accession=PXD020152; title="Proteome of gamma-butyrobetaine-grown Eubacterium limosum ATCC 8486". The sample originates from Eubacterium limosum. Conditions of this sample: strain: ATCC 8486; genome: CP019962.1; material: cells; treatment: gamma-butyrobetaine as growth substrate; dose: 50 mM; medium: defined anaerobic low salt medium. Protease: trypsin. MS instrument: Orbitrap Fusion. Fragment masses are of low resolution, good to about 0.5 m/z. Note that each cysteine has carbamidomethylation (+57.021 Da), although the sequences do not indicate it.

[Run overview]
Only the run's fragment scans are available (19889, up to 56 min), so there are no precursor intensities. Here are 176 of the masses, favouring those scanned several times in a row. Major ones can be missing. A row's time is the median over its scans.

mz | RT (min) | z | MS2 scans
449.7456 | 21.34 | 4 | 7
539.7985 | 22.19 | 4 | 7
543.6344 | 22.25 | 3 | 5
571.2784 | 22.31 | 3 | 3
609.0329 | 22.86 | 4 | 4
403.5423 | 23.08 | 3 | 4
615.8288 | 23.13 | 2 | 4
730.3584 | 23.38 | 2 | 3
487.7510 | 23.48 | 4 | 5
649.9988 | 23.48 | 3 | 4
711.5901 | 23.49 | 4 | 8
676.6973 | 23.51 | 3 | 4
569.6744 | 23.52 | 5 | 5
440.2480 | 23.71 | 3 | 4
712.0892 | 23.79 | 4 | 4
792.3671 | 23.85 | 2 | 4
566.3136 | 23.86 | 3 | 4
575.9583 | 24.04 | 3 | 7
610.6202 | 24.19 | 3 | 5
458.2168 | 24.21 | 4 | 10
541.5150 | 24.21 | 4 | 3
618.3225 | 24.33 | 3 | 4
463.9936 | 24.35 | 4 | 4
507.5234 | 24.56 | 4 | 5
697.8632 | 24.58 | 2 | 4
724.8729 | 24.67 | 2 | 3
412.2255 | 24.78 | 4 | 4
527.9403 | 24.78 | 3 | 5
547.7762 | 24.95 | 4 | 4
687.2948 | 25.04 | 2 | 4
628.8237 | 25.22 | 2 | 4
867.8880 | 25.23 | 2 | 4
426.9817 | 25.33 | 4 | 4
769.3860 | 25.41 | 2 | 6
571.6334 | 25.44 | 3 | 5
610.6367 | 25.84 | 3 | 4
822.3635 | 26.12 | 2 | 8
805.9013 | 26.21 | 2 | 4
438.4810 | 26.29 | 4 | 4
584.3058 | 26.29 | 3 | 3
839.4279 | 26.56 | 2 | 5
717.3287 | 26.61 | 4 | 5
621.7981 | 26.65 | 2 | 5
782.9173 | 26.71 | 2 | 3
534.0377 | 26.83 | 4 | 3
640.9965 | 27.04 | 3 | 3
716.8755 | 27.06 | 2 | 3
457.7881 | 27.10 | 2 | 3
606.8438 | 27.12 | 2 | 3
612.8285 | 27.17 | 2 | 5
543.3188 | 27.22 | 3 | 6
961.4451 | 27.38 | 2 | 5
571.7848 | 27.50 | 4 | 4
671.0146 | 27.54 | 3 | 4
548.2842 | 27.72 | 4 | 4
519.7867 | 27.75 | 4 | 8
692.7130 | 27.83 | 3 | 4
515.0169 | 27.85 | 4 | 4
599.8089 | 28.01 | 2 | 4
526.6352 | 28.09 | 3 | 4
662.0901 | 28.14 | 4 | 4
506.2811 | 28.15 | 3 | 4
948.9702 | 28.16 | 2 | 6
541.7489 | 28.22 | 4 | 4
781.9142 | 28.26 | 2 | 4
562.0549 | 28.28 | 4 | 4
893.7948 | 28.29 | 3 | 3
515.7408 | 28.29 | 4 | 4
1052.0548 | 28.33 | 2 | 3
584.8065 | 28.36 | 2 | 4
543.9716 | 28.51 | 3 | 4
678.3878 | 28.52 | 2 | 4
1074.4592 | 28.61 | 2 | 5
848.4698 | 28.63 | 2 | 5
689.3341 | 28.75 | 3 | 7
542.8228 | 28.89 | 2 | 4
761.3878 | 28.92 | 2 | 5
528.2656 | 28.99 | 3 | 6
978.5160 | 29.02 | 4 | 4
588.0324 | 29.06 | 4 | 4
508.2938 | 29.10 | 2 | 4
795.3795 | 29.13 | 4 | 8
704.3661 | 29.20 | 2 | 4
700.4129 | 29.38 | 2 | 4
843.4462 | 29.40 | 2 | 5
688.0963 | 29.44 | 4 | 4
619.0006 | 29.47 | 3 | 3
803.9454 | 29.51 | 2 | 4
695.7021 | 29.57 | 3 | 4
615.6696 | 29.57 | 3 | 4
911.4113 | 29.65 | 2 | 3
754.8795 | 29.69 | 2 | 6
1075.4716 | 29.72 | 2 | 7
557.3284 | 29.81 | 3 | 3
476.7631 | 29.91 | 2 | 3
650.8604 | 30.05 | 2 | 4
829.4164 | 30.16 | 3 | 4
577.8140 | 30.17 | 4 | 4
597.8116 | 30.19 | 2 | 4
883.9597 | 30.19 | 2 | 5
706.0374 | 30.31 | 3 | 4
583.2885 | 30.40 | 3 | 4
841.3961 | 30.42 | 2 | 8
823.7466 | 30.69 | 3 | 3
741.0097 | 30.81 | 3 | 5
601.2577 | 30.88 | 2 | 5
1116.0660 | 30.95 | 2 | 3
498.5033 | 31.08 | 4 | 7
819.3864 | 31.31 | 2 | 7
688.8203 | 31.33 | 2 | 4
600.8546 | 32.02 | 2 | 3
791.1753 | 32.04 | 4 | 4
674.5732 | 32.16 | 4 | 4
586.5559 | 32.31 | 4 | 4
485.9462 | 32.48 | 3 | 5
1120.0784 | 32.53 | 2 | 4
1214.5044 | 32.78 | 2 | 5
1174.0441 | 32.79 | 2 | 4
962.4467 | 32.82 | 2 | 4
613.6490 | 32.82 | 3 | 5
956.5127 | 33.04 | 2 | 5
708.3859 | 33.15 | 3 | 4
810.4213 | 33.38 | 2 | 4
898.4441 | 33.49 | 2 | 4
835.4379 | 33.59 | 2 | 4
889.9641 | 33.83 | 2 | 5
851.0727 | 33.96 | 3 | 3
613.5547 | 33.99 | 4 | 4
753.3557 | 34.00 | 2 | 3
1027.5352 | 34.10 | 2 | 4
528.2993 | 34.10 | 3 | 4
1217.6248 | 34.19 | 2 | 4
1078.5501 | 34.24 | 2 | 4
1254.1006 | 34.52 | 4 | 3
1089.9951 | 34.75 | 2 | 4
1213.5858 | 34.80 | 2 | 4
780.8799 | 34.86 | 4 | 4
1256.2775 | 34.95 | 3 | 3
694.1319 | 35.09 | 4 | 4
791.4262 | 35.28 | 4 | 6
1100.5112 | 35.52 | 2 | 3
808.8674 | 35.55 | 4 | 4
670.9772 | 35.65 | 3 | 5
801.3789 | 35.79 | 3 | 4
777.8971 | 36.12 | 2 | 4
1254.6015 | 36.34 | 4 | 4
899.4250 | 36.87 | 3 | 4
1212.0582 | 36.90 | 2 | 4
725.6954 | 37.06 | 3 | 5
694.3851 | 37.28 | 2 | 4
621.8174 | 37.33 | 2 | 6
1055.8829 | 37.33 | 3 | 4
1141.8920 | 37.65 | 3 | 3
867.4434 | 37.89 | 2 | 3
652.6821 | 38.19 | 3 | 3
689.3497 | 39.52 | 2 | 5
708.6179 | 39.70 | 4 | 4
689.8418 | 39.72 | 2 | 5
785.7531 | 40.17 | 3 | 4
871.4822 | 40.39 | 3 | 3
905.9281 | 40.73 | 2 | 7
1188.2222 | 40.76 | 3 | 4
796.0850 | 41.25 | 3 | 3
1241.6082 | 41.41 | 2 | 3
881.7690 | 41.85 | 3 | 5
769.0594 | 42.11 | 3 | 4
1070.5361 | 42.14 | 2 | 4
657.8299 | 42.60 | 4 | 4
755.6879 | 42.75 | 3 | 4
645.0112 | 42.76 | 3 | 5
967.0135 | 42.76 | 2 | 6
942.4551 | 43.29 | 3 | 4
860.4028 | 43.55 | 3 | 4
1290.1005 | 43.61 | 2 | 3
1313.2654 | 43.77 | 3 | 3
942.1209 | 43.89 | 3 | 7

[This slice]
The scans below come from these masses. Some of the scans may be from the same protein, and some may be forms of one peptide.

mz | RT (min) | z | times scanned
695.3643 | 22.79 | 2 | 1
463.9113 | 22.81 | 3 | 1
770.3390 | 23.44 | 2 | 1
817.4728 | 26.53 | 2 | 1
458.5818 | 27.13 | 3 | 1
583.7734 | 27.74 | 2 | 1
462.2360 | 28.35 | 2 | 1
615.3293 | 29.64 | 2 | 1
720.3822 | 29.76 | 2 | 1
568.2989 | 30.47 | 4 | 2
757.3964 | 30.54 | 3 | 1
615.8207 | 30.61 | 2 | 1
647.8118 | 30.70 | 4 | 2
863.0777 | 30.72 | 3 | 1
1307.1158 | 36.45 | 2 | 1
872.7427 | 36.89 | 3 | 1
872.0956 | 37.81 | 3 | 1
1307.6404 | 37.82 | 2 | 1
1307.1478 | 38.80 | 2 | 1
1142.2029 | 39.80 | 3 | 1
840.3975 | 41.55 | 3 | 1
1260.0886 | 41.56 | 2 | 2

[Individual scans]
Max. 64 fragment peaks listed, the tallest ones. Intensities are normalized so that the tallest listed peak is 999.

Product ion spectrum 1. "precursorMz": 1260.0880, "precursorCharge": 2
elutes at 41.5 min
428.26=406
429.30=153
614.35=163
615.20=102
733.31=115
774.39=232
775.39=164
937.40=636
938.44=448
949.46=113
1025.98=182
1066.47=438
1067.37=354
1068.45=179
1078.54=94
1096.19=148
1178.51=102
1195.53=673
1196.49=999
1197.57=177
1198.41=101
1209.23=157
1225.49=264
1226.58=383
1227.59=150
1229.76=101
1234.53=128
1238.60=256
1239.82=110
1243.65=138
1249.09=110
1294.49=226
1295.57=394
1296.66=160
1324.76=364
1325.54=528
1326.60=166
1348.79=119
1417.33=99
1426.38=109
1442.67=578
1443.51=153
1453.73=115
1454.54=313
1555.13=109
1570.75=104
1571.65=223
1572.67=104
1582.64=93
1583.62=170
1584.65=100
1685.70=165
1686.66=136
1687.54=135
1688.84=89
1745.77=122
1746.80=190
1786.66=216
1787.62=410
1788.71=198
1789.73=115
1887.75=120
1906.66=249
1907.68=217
Fragment assignments: 428.26 = y4, 614.35 = y5, 774.39 = y6, 937.40 = y7, 1066.47 = y8, 1195.53 = y9, 1294.49 = y10, 1570.75 = y12, 1685.70 = y13, 1786.66 = y14, 733.31 = b6, 949.46 = b8, 1078.54 = b9, 1225.49 = b10, 1324.76 = b11, 1453.73 = b12, 1582.64 = b13, 1745.77 = b14, 1178.51 = y9-NH3, 1887.75 = b15-H2O, 429.30 = y4 isotope, 938.44 = y7 isotope, 1067.37 = y8 isotope, 1686.66 = y13 isotope
Sequences that fit:
1. LYIEDVTDEFVEEYCWPALK	very strong
Protein: Argininosuccinate synthase (argG, A0A1H0N1J3)

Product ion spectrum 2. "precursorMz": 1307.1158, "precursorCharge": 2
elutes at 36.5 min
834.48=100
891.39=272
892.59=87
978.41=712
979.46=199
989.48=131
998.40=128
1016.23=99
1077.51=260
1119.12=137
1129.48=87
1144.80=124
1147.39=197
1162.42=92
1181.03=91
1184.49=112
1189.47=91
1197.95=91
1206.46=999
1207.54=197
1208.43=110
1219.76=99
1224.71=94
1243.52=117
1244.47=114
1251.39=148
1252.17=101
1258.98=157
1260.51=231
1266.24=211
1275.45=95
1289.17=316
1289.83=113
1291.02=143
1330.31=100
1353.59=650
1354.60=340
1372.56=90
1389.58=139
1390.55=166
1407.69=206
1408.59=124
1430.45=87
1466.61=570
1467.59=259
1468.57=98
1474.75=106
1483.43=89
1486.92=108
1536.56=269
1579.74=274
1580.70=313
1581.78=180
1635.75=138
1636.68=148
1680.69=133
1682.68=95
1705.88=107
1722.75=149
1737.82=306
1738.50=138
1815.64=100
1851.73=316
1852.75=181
Fragment assignments: 891.39 = y8, 978.41 = y9, 1077.51 = y10, 1206.46 = y11, 1353.59 = y12, 1466.61 = y13, 1579.74 = y14, 1680.69 = y15, 1737.82 = y16, 1851.73 = y17, 1147.39 = b11, 1260.51 = b12, 1407.69 = b13, 1536.56 = b14, 1635.75 = b15, 1722.75 = b16, 1189.47 = y11-NH3, 1129.48 = b11-H2O, 1243.52 = b12-NH3, 1389.58 = b13-H2O, 1390.55 = b13-NH3, 892.59 = y8 isotope, 979.46 = y9 isotope, 1207.54 = y11 isotope, 1244.47 = b12-NH3 isotope, 1354.60 = y12 isotope, 1408.59 = b13 isotope, 1467.59 = y13 isotope, 1580.70 = y14 isotope, 1636.68 = b15 isotope, 1852.75 = y17 isotope
Sequences that fit:
1. AFVDDDVNGTLLFEVSGSEDNIEK	very strong
Protein: 4Fe-4S ferredoxin (B2M23_08230, A0AAC9QTU3)

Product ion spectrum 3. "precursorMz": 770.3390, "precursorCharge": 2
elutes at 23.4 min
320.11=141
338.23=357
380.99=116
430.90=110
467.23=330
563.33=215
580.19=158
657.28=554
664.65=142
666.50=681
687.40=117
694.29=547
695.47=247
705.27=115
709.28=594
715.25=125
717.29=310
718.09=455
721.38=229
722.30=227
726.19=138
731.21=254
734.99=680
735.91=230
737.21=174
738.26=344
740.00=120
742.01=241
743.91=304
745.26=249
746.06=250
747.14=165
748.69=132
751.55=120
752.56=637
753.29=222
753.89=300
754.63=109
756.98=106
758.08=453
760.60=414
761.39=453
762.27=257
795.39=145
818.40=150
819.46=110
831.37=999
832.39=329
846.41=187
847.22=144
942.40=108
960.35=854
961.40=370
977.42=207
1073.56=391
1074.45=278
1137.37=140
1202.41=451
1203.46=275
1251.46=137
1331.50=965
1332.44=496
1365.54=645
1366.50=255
Fragment assignments: 563.33 = y4, 694.29 = y5, 831.37 = y6, 960.35 = y7, 1073.56 = y8, 1202.41 = y9, 1331.50 = y10, 666.50 = y10++, 734.99 = y11++, 338.23 = b3, 467.23 = b4, 580.19 = b5, 709.28 = b6, 846.41 = b7, 977.42 = b8, 1137.37 = b9, 1365.54 = b11, 942.40 = y7-H2O, 320.11 = b3-H2O, 818.40 = a7, 761.39 = parent-H2O++, 695.47 = y5 isotope, 832.39 = y6 isotope, 961.40 = y7 isotope, 1074.45 = y8 isotope, 1203.46 = y9 isotope, 1332.44 = y10 isotope, 1366.50 = b11 isotope
Sequences that fit:
1. AHEELEHMCLDR	very strong
Protein: Argininosuccinate synthase (argG, A0A1H0N1J3)

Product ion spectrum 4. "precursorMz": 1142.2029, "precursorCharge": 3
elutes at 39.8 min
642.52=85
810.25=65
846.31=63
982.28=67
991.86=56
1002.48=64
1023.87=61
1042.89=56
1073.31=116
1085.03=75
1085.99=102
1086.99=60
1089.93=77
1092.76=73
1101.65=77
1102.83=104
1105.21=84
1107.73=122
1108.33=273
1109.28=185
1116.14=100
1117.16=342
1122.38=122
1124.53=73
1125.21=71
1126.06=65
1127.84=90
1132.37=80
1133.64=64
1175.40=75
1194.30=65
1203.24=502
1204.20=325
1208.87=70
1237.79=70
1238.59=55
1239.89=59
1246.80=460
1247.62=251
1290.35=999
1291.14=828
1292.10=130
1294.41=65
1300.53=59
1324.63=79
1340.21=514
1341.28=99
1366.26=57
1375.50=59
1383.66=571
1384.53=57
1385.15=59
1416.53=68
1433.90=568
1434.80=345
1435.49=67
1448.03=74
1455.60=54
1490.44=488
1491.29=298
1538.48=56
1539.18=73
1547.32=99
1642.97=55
Fragment assignments: 642.52 = y11++, 1073.31 = y19++, 1203.24 = y21++, 1246.80 = y22++, 1340.21 = y24++, 1383.66 = y25++, 1433.90 = y26++, 1490.44 = y27++, 1547.32 = y28++, 1642.97 = b15, 1002.48 = b10-NH3
Sequences that fit:
1. GNCILTSVSSPYSLYN(deam)AEIASFTTGDLYDHK	weak
Protein: Argininosuccinate synthase (argG, A0A1H0N1J3), if the peptide is right

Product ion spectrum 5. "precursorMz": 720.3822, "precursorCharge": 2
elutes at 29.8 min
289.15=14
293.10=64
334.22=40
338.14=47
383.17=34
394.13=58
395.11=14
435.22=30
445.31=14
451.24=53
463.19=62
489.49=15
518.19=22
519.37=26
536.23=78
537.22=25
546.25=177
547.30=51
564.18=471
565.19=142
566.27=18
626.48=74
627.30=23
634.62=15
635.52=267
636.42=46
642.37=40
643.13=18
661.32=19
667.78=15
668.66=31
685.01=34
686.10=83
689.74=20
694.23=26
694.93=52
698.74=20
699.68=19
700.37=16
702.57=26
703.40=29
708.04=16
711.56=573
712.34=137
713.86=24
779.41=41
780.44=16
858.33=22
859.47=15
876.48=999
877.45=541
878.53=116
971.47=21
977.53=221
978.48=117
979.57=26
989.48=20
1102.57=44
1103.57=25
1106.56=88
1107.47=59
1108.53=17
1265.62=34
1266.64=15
Fragment assignments: 338.14 = y2, 451.24 = y3, 779.41 = y7, 876.48 = y8, 977.53 = y9, 1106.56 = y10, 635.52 = y11++, 334.22 = b3, 463.19 = b4, 564.18 = b5, 661.32 = b6, 989.48 = b10, 1102.57 = b11, 1265.62 = b12, 546.25 = b5-H2O, 971.47 = b10-H2O, 435.22 = a4, 536.23 = a5, 711.56 = parent-H2O++, 565.19 = b5 isotope, 780.44 = y7 isotope, 877.45 = y8 isotope, 978.48 = y9 isotope, 1103.57 = b11 isotope, 1107.47 = y10 isotope, 1266.64 = b12 isotope
Sequences that fit:
1. GIYETPGGTILYR	very strong
Protein: Argininosuccinate synthase (argG, A0A1H0N1J3)

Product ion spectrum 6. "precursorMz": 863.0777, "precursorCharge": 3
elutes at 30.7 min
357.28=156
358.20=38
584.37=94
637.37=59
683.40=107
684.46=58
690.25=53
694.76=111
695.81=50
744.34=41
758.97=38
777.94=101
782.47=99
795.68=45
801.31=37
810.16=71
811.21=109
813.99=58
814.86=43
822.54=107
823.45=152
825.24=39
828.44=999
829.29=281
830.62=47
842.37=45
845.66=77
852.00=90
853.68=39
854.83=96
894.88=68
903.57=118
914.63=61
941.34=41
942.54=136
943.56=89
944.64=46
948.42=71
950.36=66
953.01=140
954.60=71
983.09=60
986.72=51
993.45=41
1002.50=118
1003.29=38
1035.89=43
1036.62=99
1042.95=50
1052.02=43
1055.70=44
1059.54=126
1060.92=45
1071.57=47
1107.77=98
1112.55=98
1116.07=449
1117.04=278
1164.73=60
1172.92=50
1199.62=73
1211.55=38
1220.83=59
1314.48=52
Fragment assignments: 357.28 = y3, 584.37 = y5, 683.40 = y6, 782.47 = y7, 942.54 = y8, 1071.57 = y9, 1199.62 = y10, 637.37 = b10++, 694.76 = b11++, 758.97 = b12++, 823.45 = b13++, 903.57 = b14++, 953.01 = b15++, 1002.50 = b16++, 1059.54 = b17++, 1116.07 = b18++, 993.45 = b16-H2O++, 684.46 = y6 isotope, 943.56 = y8 isotope
Sequences that fit:
1. DKMEIHNEFEDQECVVNIPLK	very strong
Protein: Rhodanese-like domain-containing protein (B2M23_06705, A0AAC9W2U4)

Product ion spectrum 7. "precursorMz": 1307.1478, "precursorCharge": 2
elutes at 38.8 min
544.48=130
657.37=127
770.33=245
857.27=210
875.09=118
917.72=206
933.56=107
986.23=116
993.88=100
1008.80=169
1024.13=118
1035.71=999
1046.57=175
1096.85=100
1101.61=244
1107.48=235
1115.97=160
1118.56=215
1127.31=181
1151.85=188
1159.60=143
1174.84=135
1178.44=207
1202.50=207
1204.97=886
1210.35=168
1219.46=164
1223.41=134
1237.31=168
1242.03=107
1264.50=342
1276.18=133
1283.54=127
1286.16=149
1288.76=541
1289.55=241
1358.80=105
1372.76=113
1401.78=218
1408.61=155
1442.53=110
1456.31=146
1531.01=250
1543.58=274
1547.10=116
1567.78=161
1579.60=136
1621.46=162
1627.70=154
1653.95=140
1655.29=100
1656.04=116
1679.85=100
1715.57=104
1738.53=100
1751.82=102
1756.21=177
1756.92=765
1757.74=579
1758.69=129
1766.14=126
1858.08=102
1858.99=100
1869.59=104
Fragment assignments: 657.37 = y6, 770.33 = y7, 917.72 = y8, 1046.57 = y9, 1159.60 = y10, 1288.76 = y11, 1401.78 = y12, 1531.01 = y13, 1756.92 = y15, 1858.08 = y16, 1035.71 = y18++, 544.48 = b5, 857.27 = b8, 1567.78 = b14, 1757.74 = y15 isotope, 1858.99 = y16 isotope
Sequences that fit:
1. TLEEAPDTPEEIEIEFLNGEPIK	very strong
Protein: Argininosuccinate synthase (argG, A0A1H0N1J3)

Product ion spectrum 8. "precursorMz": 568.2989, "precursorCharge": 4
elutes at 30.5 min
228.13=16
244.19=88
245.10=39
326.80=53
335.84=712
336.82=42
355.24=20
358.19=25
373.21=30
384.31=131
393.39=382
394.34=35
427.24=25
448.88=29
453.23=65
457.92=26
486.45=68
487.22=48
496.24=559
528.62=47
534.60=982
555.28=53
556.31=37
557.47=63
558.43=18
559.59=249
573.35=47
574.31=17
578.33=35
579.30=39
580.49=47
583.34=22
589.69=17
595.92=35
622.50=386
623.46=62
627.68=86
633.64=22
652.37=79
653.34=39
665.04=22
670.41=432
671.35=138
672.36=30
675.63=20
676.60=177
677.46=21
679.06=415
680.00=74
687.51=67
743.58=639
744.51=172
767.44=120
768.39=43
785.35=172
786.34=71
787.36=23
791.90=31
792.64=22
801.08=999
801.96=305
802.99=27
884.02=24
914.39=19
Fragment assignments: 244.19 = y2, 373.21 = y3, 486.45 = y4, 670.41 = y6, 335.84 = y6++, 785.35 = y7, 393.39 = y7++, 914.39 = y8, 228.13 = b2, 622.50 = b11++, 679.06 = b12++, 743.58 = b13++, 496.24 = b13+++, 801.08 = b14++, 534.60 = b14+++, 676.60 = b18+++, 355.24 = y3-H2O, 652.37 = y6-H2O, 767.44 = y7-H2O, 627.68 = b17-H2O+++ or b17-NH3+++, 671.35 = y6 isotope, 786.34 = y7 isotope
Sequences that fit:
1. NLLHISHEGLELEDPSLEPK	very strong
Protein: Argininosuccinate synthase (argG, A0A1H0N1J3)

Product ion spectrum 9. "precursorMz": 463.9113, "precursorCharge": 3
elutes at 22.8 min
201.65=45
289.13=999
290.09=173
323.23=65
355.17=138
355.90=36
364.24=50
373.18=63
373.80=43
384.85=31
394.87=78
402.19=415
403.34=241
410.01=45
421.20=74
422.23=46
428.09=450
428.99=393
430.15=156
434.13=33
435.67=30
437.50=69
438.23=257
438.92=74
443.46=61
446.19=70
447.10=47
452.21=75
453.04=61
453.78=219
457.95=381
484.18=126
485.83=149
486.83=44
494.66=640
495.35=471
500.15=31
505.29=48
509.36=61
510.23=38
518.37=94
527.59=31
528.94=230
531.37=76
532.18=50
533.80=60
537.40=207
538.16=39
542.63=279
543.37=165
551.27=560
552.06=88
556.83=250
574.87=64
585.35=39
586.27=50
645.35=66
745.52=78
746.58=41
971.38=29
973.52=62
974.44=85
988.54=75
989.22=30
Fragment assignments: 289.13 = y3, 402.19 = y4, 531.37 = y5, 645.35 = y6, 323.23 = y6++, 453.78 = y8++, 518.37 = y9++, 574.87 = y10++, 355.17 = b3, 484.18 = b4, 585.35 = b5, 745.52 = b6, 373.18 = b6++, 988.54 = b8, 494.66 = b8++, 551.27 = b9++, 485.83 = b8-H2O++, 542.63 = b9-H2O++ or b9-NH3++, 457.95 = parent-H2O+++, 746.58 = b6 isotope
Sequences that fit:
1. KILETCNEIGGR	very strong
Protein: Argininosuccinate synthase (argG, A0A1H0N1J3)

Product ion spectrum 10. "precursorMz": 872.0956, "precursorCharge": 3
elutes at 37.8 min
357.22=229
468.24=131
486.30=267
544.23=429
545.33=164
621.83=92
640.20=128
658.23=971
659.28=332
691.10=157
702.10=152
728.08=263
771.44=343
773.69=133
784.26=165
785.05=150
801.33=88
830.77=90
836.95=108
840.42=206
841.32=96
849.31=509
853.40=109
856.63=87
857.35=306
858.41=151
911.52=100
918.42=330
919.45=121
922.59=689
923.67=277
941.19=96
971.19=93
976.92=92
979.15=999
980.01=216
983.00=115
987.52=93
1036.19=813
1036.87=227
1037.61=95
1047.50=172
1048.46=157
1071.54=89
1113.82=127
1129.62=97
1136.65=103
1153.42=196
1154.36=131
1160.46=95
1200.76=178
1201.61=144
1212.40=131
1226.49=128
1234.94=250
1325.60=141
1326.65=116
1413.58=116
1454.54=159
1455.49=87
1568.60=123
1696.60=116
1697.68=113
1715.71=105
Against scan 7, this peptide measures about 0.98 Da heavier. The peaks in common include scan 7's b5, b8 and y18++.
Fragment assignments: 357.22 = y3, 486.30 = y4, 658.23 = y6, 771.44 = y7, 918.42 = y8, 1047.50 = y9, 1160.46 = y10, 702.10 = y12++, 830.77 = y14++, 987.52 = y17++, 1036.19 = y18++, 1071.54 = y19++, 1200.76 = y21++, 544.23 = b5, 857.35 = b8, 1212.40 = b11, 1325.60 = b12, 1454.54 = b13, 728.08 = b13++, 784.26 = b14++, 849.31 = b15++, 922.59 = b16++, 979.15 = b17++, 1129.62 = b20++, 468.24 = y4-H2O, 640.20 = y6-H2O, 545.33 = b5 isotope, 659.28 = y6 isotope, 858.41 = b8 isotope, 919.45 = y8 isotope, 1326.65 = b12 isotope, 1455.49 = b13 isotope
Sequences that fit:
1. TLEEAPDTPEEIEIEFLN(deam)GEPIK	very strong
Protein: Argininosuccinate synthase (argG, A0A1H0N1J3)

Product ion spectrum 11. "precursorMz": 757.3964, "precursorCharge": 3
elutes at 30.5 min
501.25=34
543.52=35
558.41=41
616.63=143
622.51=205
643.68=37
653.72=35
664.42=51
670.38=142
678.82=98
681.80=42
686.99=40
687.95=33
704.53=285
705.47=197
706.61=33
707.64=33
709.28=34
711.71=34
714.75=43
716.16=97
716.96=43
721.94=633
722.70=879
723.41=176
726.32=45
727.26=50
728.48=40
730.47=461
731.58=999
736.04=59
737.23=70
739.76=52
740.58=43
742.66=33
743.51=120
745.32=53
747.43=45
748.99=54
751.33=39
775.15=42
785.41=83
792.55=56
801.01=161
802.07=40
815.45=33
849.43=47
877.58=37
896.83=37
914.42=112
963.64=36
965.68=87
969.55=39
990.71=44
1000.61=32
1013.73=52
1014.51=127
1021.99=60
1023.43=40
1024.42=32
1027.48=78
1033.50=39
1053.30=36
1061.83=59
The same neutral mass as scan 8, at another charge and at about the same time. Recurring here: that scan's b11++, b12++, b13++, b14++, y6, y7 and y8.
Fragment assignments: 670.38 = y6, 785.41 = y7, 914.42 = y8, 1027.48 = y9, 965.68 = y17++, 1021.99 = y18++, 815.45 = b7, 622.51 = b11++, 678.82 = b12++, 743.51 = b13++, 801.01 = b14++, 849.43 = b15++
Sequences that fit:
1. NLLHISHEGLELEDPSLEPK	very strong
Protein: Argininosuccinate synthase (argG, A0A1H0N1J3)

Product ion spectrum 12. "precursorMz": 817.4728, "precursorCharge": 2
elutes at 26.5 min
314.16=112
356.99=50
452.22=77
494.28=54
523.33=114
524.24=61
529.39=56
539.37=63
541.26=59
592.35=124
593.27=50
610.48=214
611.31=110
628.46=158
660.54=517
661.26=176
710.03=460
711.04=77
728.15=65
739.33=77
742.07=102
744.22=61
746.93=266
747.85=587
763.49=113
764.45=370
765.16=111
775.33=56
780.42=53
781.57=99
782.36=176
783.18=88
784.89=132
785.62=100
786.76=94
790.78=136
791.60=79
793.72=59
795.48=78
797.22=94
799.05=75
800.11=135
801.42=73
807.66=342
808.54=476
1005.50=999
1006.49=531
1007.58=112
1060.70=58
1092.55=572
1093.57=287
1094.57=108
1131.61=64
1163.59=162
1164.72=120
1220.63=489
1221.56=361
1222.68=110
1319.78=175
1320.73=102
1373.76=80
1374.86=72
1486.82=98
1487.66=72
Fragment assignments: no assignments
Sequences that fit: unassigned

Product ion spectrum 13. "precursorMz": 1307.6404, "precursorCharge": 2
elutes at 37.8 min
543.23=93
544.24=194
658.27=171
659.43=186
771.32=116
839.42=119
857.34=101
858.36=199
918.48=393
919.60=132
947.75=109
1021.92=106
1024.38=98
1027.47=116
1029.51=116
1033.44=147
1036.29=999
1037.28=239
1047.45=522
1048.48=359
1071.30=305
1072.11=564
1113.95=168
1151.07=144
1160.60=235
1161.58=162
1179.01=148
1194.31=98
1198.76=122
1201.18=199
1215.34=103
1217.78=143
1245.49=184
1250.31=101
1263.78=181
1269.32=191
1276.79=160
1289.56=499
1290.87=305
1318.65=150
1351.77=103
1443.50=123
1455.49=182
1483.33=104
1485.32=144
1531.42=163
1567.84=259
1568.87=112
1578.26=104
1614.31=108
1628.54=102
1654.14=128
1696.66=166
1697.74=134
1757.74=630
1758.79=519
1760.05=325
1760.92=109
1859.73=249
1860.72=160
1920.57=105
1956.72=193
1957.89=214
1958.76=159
Same neutral mass as scan 10, in a different charge state and at about the same time. Shared peaks include that scan's b8, y6, y7, y8, y9, y10, y18++ and y19++.
Fragment assignments: 543.23 = y5, 658.27 = y6, 771.32 = y7, 918.48 = y8, 1047.45 = y9, 1160.60 = y10, 1289.56 = y11, 1757.74 = y15, 1036.29 = y18++, 1071.30 = y19++, 544.24 = b5, 857.34 = b8, 1567.84 = b14, 1696.66 = b15, 1029.51 = y9-H2O, 839.42 = b8-H2O, 919.60 = y8 isotope, 1048.48 = y9 isotope, 1161.58 = y10 isotope, 1568.87 = b14 isotope, 1697.74 = b15 isotope, 1758.79 = y15 isotope
Sequences that fit:
1. TLEEAPDTPEEIEIEFLN(deam)GEPIK	strong
Protein: Argininosuccinate synthase (argG, A0A1H0N1J3)

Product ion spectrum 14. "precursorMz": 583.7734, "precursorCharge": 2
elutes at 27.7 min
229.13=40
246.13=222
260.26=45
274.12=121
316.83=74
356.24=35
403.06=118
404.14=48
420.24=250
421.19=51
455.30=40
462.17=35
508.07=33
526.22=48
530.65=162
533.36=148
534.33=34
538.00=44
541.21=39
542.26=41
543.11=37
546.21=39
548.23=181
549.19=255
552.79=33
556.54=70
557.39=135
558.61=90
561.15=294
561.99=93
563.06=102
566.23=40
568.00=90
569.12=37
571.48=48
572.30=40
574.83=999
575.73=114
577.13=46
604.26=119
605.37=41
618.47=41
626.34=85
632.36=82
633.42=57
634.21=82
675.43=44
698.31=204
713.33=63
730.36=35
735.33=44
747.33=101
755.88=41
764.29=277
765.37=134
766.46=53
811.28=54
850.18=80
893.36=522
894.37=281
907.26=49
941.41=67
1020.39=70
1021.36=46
Fragment assignments: 260.26 = y2, 420.24 = y3, 533.36 = y4, 604.26 = y5, 764.29 = y6, 893.36 = y7, 274.12 = b2, 403.06 = b3, 563.06 = b4, 634.21 = b5, 747.33 = b6, 907.26 = b7, 1020.39 = b8, 246.13 = a2, 574.83 = parent-H2O++, 421.19 = y3 isotope, 534.33 = y4 isotope, 605.37 = y5 isotope, 765.37 = y6 isotope, 894.37 = y7 isotope, 1021.36 = b8 isotope
Sequences that fit:
1. CLECALCIK	very strong
Protein: 4Fe-4S ferredoxin (B2M23_08230, A0AAC9QTU3)

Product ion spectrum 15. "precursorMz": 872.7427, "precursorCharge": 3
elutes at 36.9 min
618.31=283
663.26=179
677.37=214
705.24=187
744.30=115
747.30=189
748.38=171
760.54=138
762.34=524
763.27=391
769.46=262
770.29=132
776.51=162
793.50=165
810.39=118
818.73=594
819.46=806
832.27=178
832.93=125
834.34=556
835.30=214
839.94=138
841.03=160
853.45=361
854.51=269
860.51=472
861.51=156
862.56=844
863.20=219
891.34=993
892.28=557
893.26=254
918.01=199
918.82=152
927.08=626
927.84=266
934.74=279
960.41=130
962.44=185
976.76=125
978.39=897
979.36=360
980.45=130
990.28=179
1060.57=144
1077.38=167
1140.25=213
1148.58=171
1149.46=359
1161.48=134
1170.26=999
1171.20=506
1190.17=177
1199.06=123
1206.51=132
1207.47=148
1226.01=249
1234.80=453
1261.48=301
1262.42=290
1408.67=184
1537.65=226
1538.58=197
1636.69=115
Fragment assignments: 618.31 = y5, 747.30 = y6, 834.34 = y7, 891.34 = y8, 978.39 = y9, 1077.38 = y10, 1206.51 = y11, 677.37 = y12++, 841.03 = y15++, 927.08 = y17++, 976.76 = y18++, 1149.46 = y21++, 663.26 = b6, 762.34 = b7, 1261.48 = b12, 1408.67 = b13, 1537.65 = b14, 769.46 = b14++, 1636.69 = b15, 818.73 = b15++, 862.56 = b16++, 934.74 = b18++, 1170.26 = b22++, 1234.80 = b23++, 960.41 = y9-H2O, 918.01 = y17-H2O++, 744.30 = b7-H2O, 760.54 = b14-H2O++, 853.45 = b16-H2O++, 835.30 = y7 isotope, 892.28 = y8 isotope, 979.36 = y9 isotope, 1262.42 = b12 isotope, 1538.58 = b14 isotope
Sequences that fit:
1. AFVDDDVN(deam)GTLLFEVSGSEDNIEK via the M+2 peak	strong
Protein: 4Fe-4S ferredoxin (B2M23_08230, A0AAC9QTU3)

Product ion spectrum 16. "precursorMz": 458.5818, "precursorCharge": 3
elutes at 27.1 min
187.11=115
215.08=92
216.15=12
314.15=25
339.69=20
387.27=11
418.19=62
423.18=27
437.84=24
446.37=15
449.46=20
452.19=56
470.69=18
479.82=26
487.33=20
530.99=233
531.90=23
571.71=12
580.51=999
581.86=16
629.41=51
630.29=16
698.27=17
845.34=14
Fragment assignments: 418.19 = y3, 437.84 = y7++, 530.99 = y9++, 580.51 = y10++, 215.08 = b2, 314.15 = b3, 187.11 = a2
Sequences that fit:
1. DVVSVIEVDKDR	very strong
Protein: 4Fe-4S ferredoxin (B2M23_08230, A0AAC9QTU3)

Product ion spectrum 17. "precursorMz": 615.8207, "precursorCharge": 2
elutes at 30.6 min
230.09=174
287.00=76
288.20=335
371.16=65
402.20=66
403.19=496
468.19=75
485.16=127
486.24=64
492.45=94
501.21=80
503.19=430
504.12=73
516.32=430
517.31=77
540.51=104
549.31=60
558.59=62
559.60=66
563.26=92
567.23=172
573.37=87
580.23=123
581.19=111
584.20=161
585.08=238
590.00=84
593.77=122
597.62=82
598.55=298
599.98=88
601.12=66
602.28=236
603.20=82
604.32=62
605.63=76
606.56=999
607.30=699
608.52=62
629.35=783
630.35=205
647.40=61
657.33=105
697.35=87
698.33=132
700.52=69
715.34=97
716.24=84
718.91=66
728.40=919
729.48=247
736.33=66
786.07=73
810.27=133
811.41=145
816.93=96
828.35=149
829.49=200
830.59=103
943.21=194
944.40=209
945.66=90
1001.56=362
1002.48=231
Fragment assignments: 288.20 = y2, 403.19 = y3, 516.32 = y4, 629.35 = y5, 728.40 = y6, 829.49 = y7, 944.40 = y8, 1001.56 = y9, 230.09 = b2, 287.00 = b3, 402.20 = b4, 503.19 = b5, 602.28 = b6, 715.34 = b7, 828.35 = b8, 485.16 = b5-H2O, 584.20 = b6-H2O, 697.35 = b7-H2O, 698.33 = b7-NH3, 811.41 = b8-NH3, 606.56 = parent-H2O++, 504.12 = b5 isotope, 517.31 = y4 isotope, 603.20 = b6 isotope, 630.35 = y5 isotope, 729.48 = y6 isotope, 830.59 = y7 isotope, 1002.48 = y9 isotope
Sequences that fit:
1. NDGN(deam)TVLLDIR	very strong
Protein: Rhodanese-like domain-containing protein (B2M23_06705, A0AAC9W2U4)

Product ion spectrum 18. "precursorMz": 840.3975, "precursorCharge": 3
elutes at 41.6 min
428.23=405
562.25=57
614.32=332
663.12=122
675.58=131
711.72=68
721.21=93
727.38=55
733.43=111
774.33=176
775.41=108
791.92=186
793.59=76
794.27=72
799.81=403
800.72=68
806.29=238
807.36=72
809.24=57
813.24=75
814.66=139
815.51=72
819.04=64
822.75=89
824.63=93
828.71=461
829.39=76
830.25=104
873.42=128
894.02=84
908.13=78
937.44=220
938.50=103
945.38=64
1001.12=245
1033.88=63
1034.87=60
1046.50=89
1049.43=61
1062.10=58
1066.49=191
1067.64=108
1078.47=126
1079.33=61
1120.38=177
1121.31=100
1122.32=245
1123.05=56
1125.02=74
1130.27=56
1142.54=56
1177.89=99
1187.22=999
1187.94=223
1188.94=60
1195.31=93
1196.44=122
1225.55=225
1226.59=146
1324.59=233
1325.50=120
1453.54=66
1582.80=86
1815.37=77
Same neutral mass as scan 1, at another charge and at about the same time. Shared peaks include scan 1's b11, b12, b13, y4, y5, y6, y7 and y8.
Fragment assignments: 428.23 = y4, 614.32 = y5, 774.33 = y6, 937.44 = y7, 1066.49 = y8, 721.21 = y11++, 894.02 = y14++, 1001.12 = y16++, 1122.32 = y18++, 733.43 = b6, 1078.47 = b9, 1225.55 = b10, 1324.59 = b11, 663.12 = b11++, 1453.54 = b12, 727.38 = b12++, 1582.80 = b13, 791.92 = b13++, 873.42 = b14++, 1046.50 = b16++, 1187.22 = b19++, 1049.43 = y8-NH3, 775.41 = y6 isotope, 938.50 = y7 isotope, 1067.64 = y8 isotope, 1079.33 = b9 isotope, 1226.59 = b10 isotope, 1325.50 = b11 isotope
Sequences that fit:
1. LYIEDVTDEFVEEYCWPALK	very strong
Protein: Argininosuccinate synthase (argG, A0A1H0N1J3)

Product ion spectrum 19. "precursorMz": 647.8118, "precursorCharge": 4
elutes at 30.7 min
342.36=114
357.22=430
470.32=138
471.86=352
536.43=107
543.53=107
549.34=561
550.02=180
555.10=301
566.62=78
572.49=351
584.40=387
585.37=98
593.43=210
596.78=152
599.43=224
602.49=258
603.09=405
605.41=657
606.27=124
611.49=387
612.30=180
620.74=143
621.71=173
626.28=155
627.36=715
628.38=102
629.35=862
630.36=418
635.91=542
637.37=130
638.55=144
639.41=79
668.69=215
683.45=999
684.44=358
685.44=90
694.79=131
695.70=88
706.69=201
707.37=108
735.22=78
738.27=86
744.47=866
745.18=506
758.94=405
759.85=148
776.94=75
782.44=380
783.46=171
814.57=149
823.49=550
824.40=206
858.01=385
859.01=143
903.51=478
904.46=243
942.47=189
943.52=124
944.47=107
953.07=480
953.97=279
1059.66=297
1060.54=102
Fragment assignments: 357.22 = y3, 470.32 = y4, 584.40 = y5, 683.45 = y6, 342.36 = y6++, 782.44 = y7, 942.47 = y8, 471.86 = y8++, 536.43 = y9++, 637.37 = b10++, 694.79 = b11++, 758.94 = b12++, 823.49 = b13++, 549.34 = b13+++, 903.51 = b14++, 953.07 = b15++, 635.91 = b15+++, 1059.66 = b17++, 744.47 = b18+++, 776.94 = b19+++, 814.57 = b13-H2O++ or b20+++, 585.37 = y5 isotope, 684.44 = y6 isotope, 783.46 = y7 isotope, 943.52 = y8 isotope
Sequences that fit:
1. DKMEIHNEFEDQECVVNIPLK via the M+1 peak	very strong
Protein: Rhodanese-like domain-containing protein (B2M23_06705, A0AAC9W2U4)

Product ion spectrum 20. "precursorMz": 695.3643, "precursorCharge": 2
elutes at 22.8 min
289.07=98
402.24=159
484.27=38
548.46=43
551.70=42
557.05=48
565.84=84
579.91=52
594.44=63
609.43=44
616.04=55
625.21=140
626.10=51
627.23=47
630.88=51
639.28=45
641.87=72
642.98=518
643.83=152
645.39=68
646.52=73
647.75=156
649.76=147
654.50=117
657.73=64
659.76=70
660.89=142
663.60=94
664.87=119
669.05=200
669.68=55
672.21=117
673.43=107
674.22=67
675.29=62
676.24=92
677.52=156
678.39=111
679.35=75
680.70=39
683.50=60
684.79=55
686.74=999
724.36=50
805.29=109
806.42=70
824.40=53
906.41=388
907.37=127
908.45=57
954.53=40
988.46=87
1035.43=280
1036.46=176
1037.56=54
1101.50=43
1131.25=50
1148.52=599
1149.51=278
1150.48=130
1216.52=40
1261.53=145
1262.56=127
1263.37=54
Same neutral mass as scan 9, at another charge and at about the same time. The peaks in common include that scan's b4, b8, y3, y4 and y6.
Fragment assignments: 289.07 = y3, 402.24 = y4, 645.39 = y6, 805.29 = y7, 906.41 = y8, 1035.43 = y9, 1148.52 = y10, 1261.53 = y11, 484.27 = b4, 988.46 = b8, 1101.50 = b9, 565.84 = y10-H2O++, 686.74 = parent-H2O++, 806.42 = y7 isotope, 907.37 = y8 isotope, 1036.46 = y9 isotope, 1149.51 = y10 isotope, 1262.56 = y11 isotope
Sequences that fit:
1. KILETCNEIGGR	very strong
Protein: Argininosuccinate synthase (argG, A0A1H0N1J3)

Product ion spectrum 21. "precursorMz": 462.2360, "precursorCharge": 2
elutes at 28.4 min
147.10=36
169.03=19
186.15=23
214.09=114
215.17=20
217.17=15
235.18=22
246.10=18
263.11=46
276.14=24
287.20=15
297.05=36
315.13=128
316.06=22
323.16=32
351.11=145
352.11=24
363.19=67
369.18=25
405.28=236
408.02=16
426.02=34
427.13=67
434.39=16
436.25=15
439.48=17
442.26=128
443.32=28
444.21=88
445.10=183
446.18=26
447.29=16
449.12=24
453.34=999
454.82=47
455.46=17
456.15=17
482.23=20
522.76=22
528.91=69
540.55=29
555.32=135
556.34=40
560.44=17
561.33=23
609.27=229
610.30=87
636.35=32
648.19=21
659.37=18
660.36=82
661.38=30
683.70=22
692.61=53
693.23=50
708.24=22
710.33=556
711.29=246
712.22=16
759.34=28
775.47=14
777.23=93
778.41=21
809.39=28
Fragment assignments: 147.10 = y1, 276.14 = y2, 609.27 = y4, 710.33 = y5, 809.39 = y6, 405.28 = y6++, 214.09 = b3, 315.13 = b4, 648.19 = b6, 777.23 = b7, 693.23 = y5-NH3, 297.05 = b4-H2O, 759.34 = b7-H2O, 186.15 = a3, 444.21 = b5-H2O or y3-H2O, 453.34 = parent-H2O++, 610.30 = y4 isotope, 711.29 = y5 isotope, 778.41 = b7 isotope
Sequences that fit:
1. GGVTFWEK	very strong
Protein: Rhodanese-like domain-containing protein (B2M23_06705, A0AAC9W2U4)

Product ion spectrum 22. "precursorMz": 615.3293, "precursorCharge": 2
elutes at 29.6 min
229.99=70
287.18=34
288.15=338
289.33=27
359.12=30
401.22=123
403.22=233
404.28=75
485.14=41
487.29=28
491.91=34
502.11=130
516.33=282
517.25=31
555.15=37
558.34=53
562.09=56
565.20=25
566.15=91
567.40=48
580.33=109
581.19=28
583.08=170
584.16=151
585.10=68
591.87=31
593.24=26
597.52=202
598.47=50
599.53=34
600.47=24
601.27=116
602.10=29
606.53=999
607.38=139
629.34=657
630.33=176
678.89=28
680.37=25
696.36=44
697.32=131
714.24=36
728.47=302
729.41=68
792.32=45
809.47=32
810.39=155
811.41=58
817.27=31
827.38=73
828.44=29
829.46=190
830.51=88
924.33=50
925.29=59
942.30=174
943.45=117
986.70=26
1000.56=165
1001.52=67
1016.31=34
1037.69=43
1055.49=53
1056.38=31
Relative to scan 17, the neutral mass is about 0.98 Da lighter. The peaks in common include scan 17's b2, b3, y2, y3, y4, y5, y6 and y7.
Fragment assignments: 288.15 = y2, 403.22 = y3, 516.33 = y4, 629.34 = y5, 728.47 = y6, 829.46 = y7, 1000.56 = y9, 558.34 = y10++, 229.99 = b2, 287.18 = b3, 401.22 = b4, 502.11 = b5, 601.27 = b6, 714.24 = b7, 827.38 = b8, 942.30 = b9, 1055.49 = b10, 485.14 = b5-NH3, 696.36 = b7-H2O, 697.32 = b7-NH3, 809.47 = b8-H2O, 810.39 = b8-NH3, 924.33 = b9-H2O, 925.29 = b9-NH3, 606.53 = parent-H2O++, 404.28 = y3 isotope, 517.25 = y4 isotope, 602.10 = b6 isotope, 630.33 = y5 isotope, 729.41 = y6 isotope, 828.44 = b8 isotope, 830.51 = y7 isotope, 1001.52 = y9 isotope, 1056.38 = b10 isotope
Sequences that fit:
1. NDGNTVLLDIR	very strong
Protein: Rhodanese-like domain-containing protein (B2M23_06705, A0AAC9W2U4)

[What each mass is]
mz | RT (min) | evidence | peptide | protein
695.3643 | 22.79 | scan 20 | KILETCNEIGGR | argG
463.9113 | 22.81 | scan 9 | KILETCNEIGGR | argG
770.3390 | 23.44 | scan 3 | AHEELEHMCLDR | argG
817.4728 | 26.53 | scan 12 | unlabelled | -
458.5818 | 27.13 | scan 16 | DVVSVIEVDKDR | 4Fe-4S ferredoxin (A0AAC9QTU3)
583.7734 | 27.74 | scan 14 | CLECALCIK | 4Fe-4S ferredoxin (A0AAC9QTU3)
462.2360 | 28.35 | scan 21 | GGVTFWEK | Rhodanese-like domain-containing protein (A0AAC9W2U4)
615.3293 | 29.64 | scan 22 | NDGNTVLLDIR | Rhodanese-like domain-containing protein (A0AAC9W2U4)
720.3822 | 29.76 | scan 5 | GIYETPGGTILYR | argG
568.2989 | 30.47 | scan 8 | NLLHISHEGLELEDPSLEPK | argG
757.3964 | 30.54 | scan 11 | NLLHISHEGLELEDPSLEPK | argG
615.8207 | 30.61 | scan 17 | NDGN(deam)TVLLDIR | Rhodanese-like domain-containing protein (A0AAC9W2U4)
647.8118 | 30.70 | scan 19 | DKMEIHNEFEDQECVVNIPLK via the M+1 peak | Rhodanese-like domain-containing protein (A0AAC9W2U4)
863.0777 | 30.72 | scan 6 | DKMEIHNEFEDQECVVNIPLK | Rhodanese-like domain-containing protein (A0AAC9W2U4)
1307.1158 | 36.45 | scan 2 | AFVDDDVNGTLLFEVSGSEDNIEK | 4Fe-4S ferredoxin (A0AAC9QTU3)
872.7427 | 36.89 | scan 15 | AFVDDDVN(deam)GTLLFEVSGSEDNIEK via the M+2 peak | 4Fe-4S ferredoxin (A0AAC9QTU3)
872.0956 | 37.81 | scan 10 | TLEEAPDTPEEIEIEFLN(deam)GEPIK | argG
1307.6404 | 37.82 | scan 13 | TLEEAPDTPEEIEIEFLN(deam)GEPIK | argG
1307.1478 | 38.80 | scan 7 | TLEEAPDTPEEIEIEFLNGEPIK | argG
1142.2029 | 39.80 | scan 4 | GNCILTSVSSPYSLYN(deam)AEIASFTTGDLYDHK (uncertain) | argG, if the peptide is right
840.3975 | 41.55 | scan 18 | LYIEDVTDEFVEEYCWPALK | argG
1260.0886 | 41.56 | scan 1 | LYIEDVTDEFVEEYCWPALK | argG

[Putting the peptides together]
- Scans 1, 3, 5, 7, 8, 9, 10, 11, 13, 18 and 20: 6 peptides of Argininosuccinate synthase (argG, A0A1H0N1J3). These scans cover residues 59-78, 180-199, 209-231, 241-252 and 272-296 of its 413 residues. Scan 4 may belong here too.
- Scans 2, 14, 15 and 16: 3 peptides of 4Fe-4S ferredoxin (B2M23_08230, A0AAC9QTU3). These scans cover residues 35-58, 72-83 and 114-122 of its 133 residues.
- Scans 6, 17, 19, 21 and 22: 3 peptides of Rhodanese-like domain-containing protein (B2M23_06705, A0AAC9W2U4). These scans cover residues 20-51 and 98-105 of its 109 residues.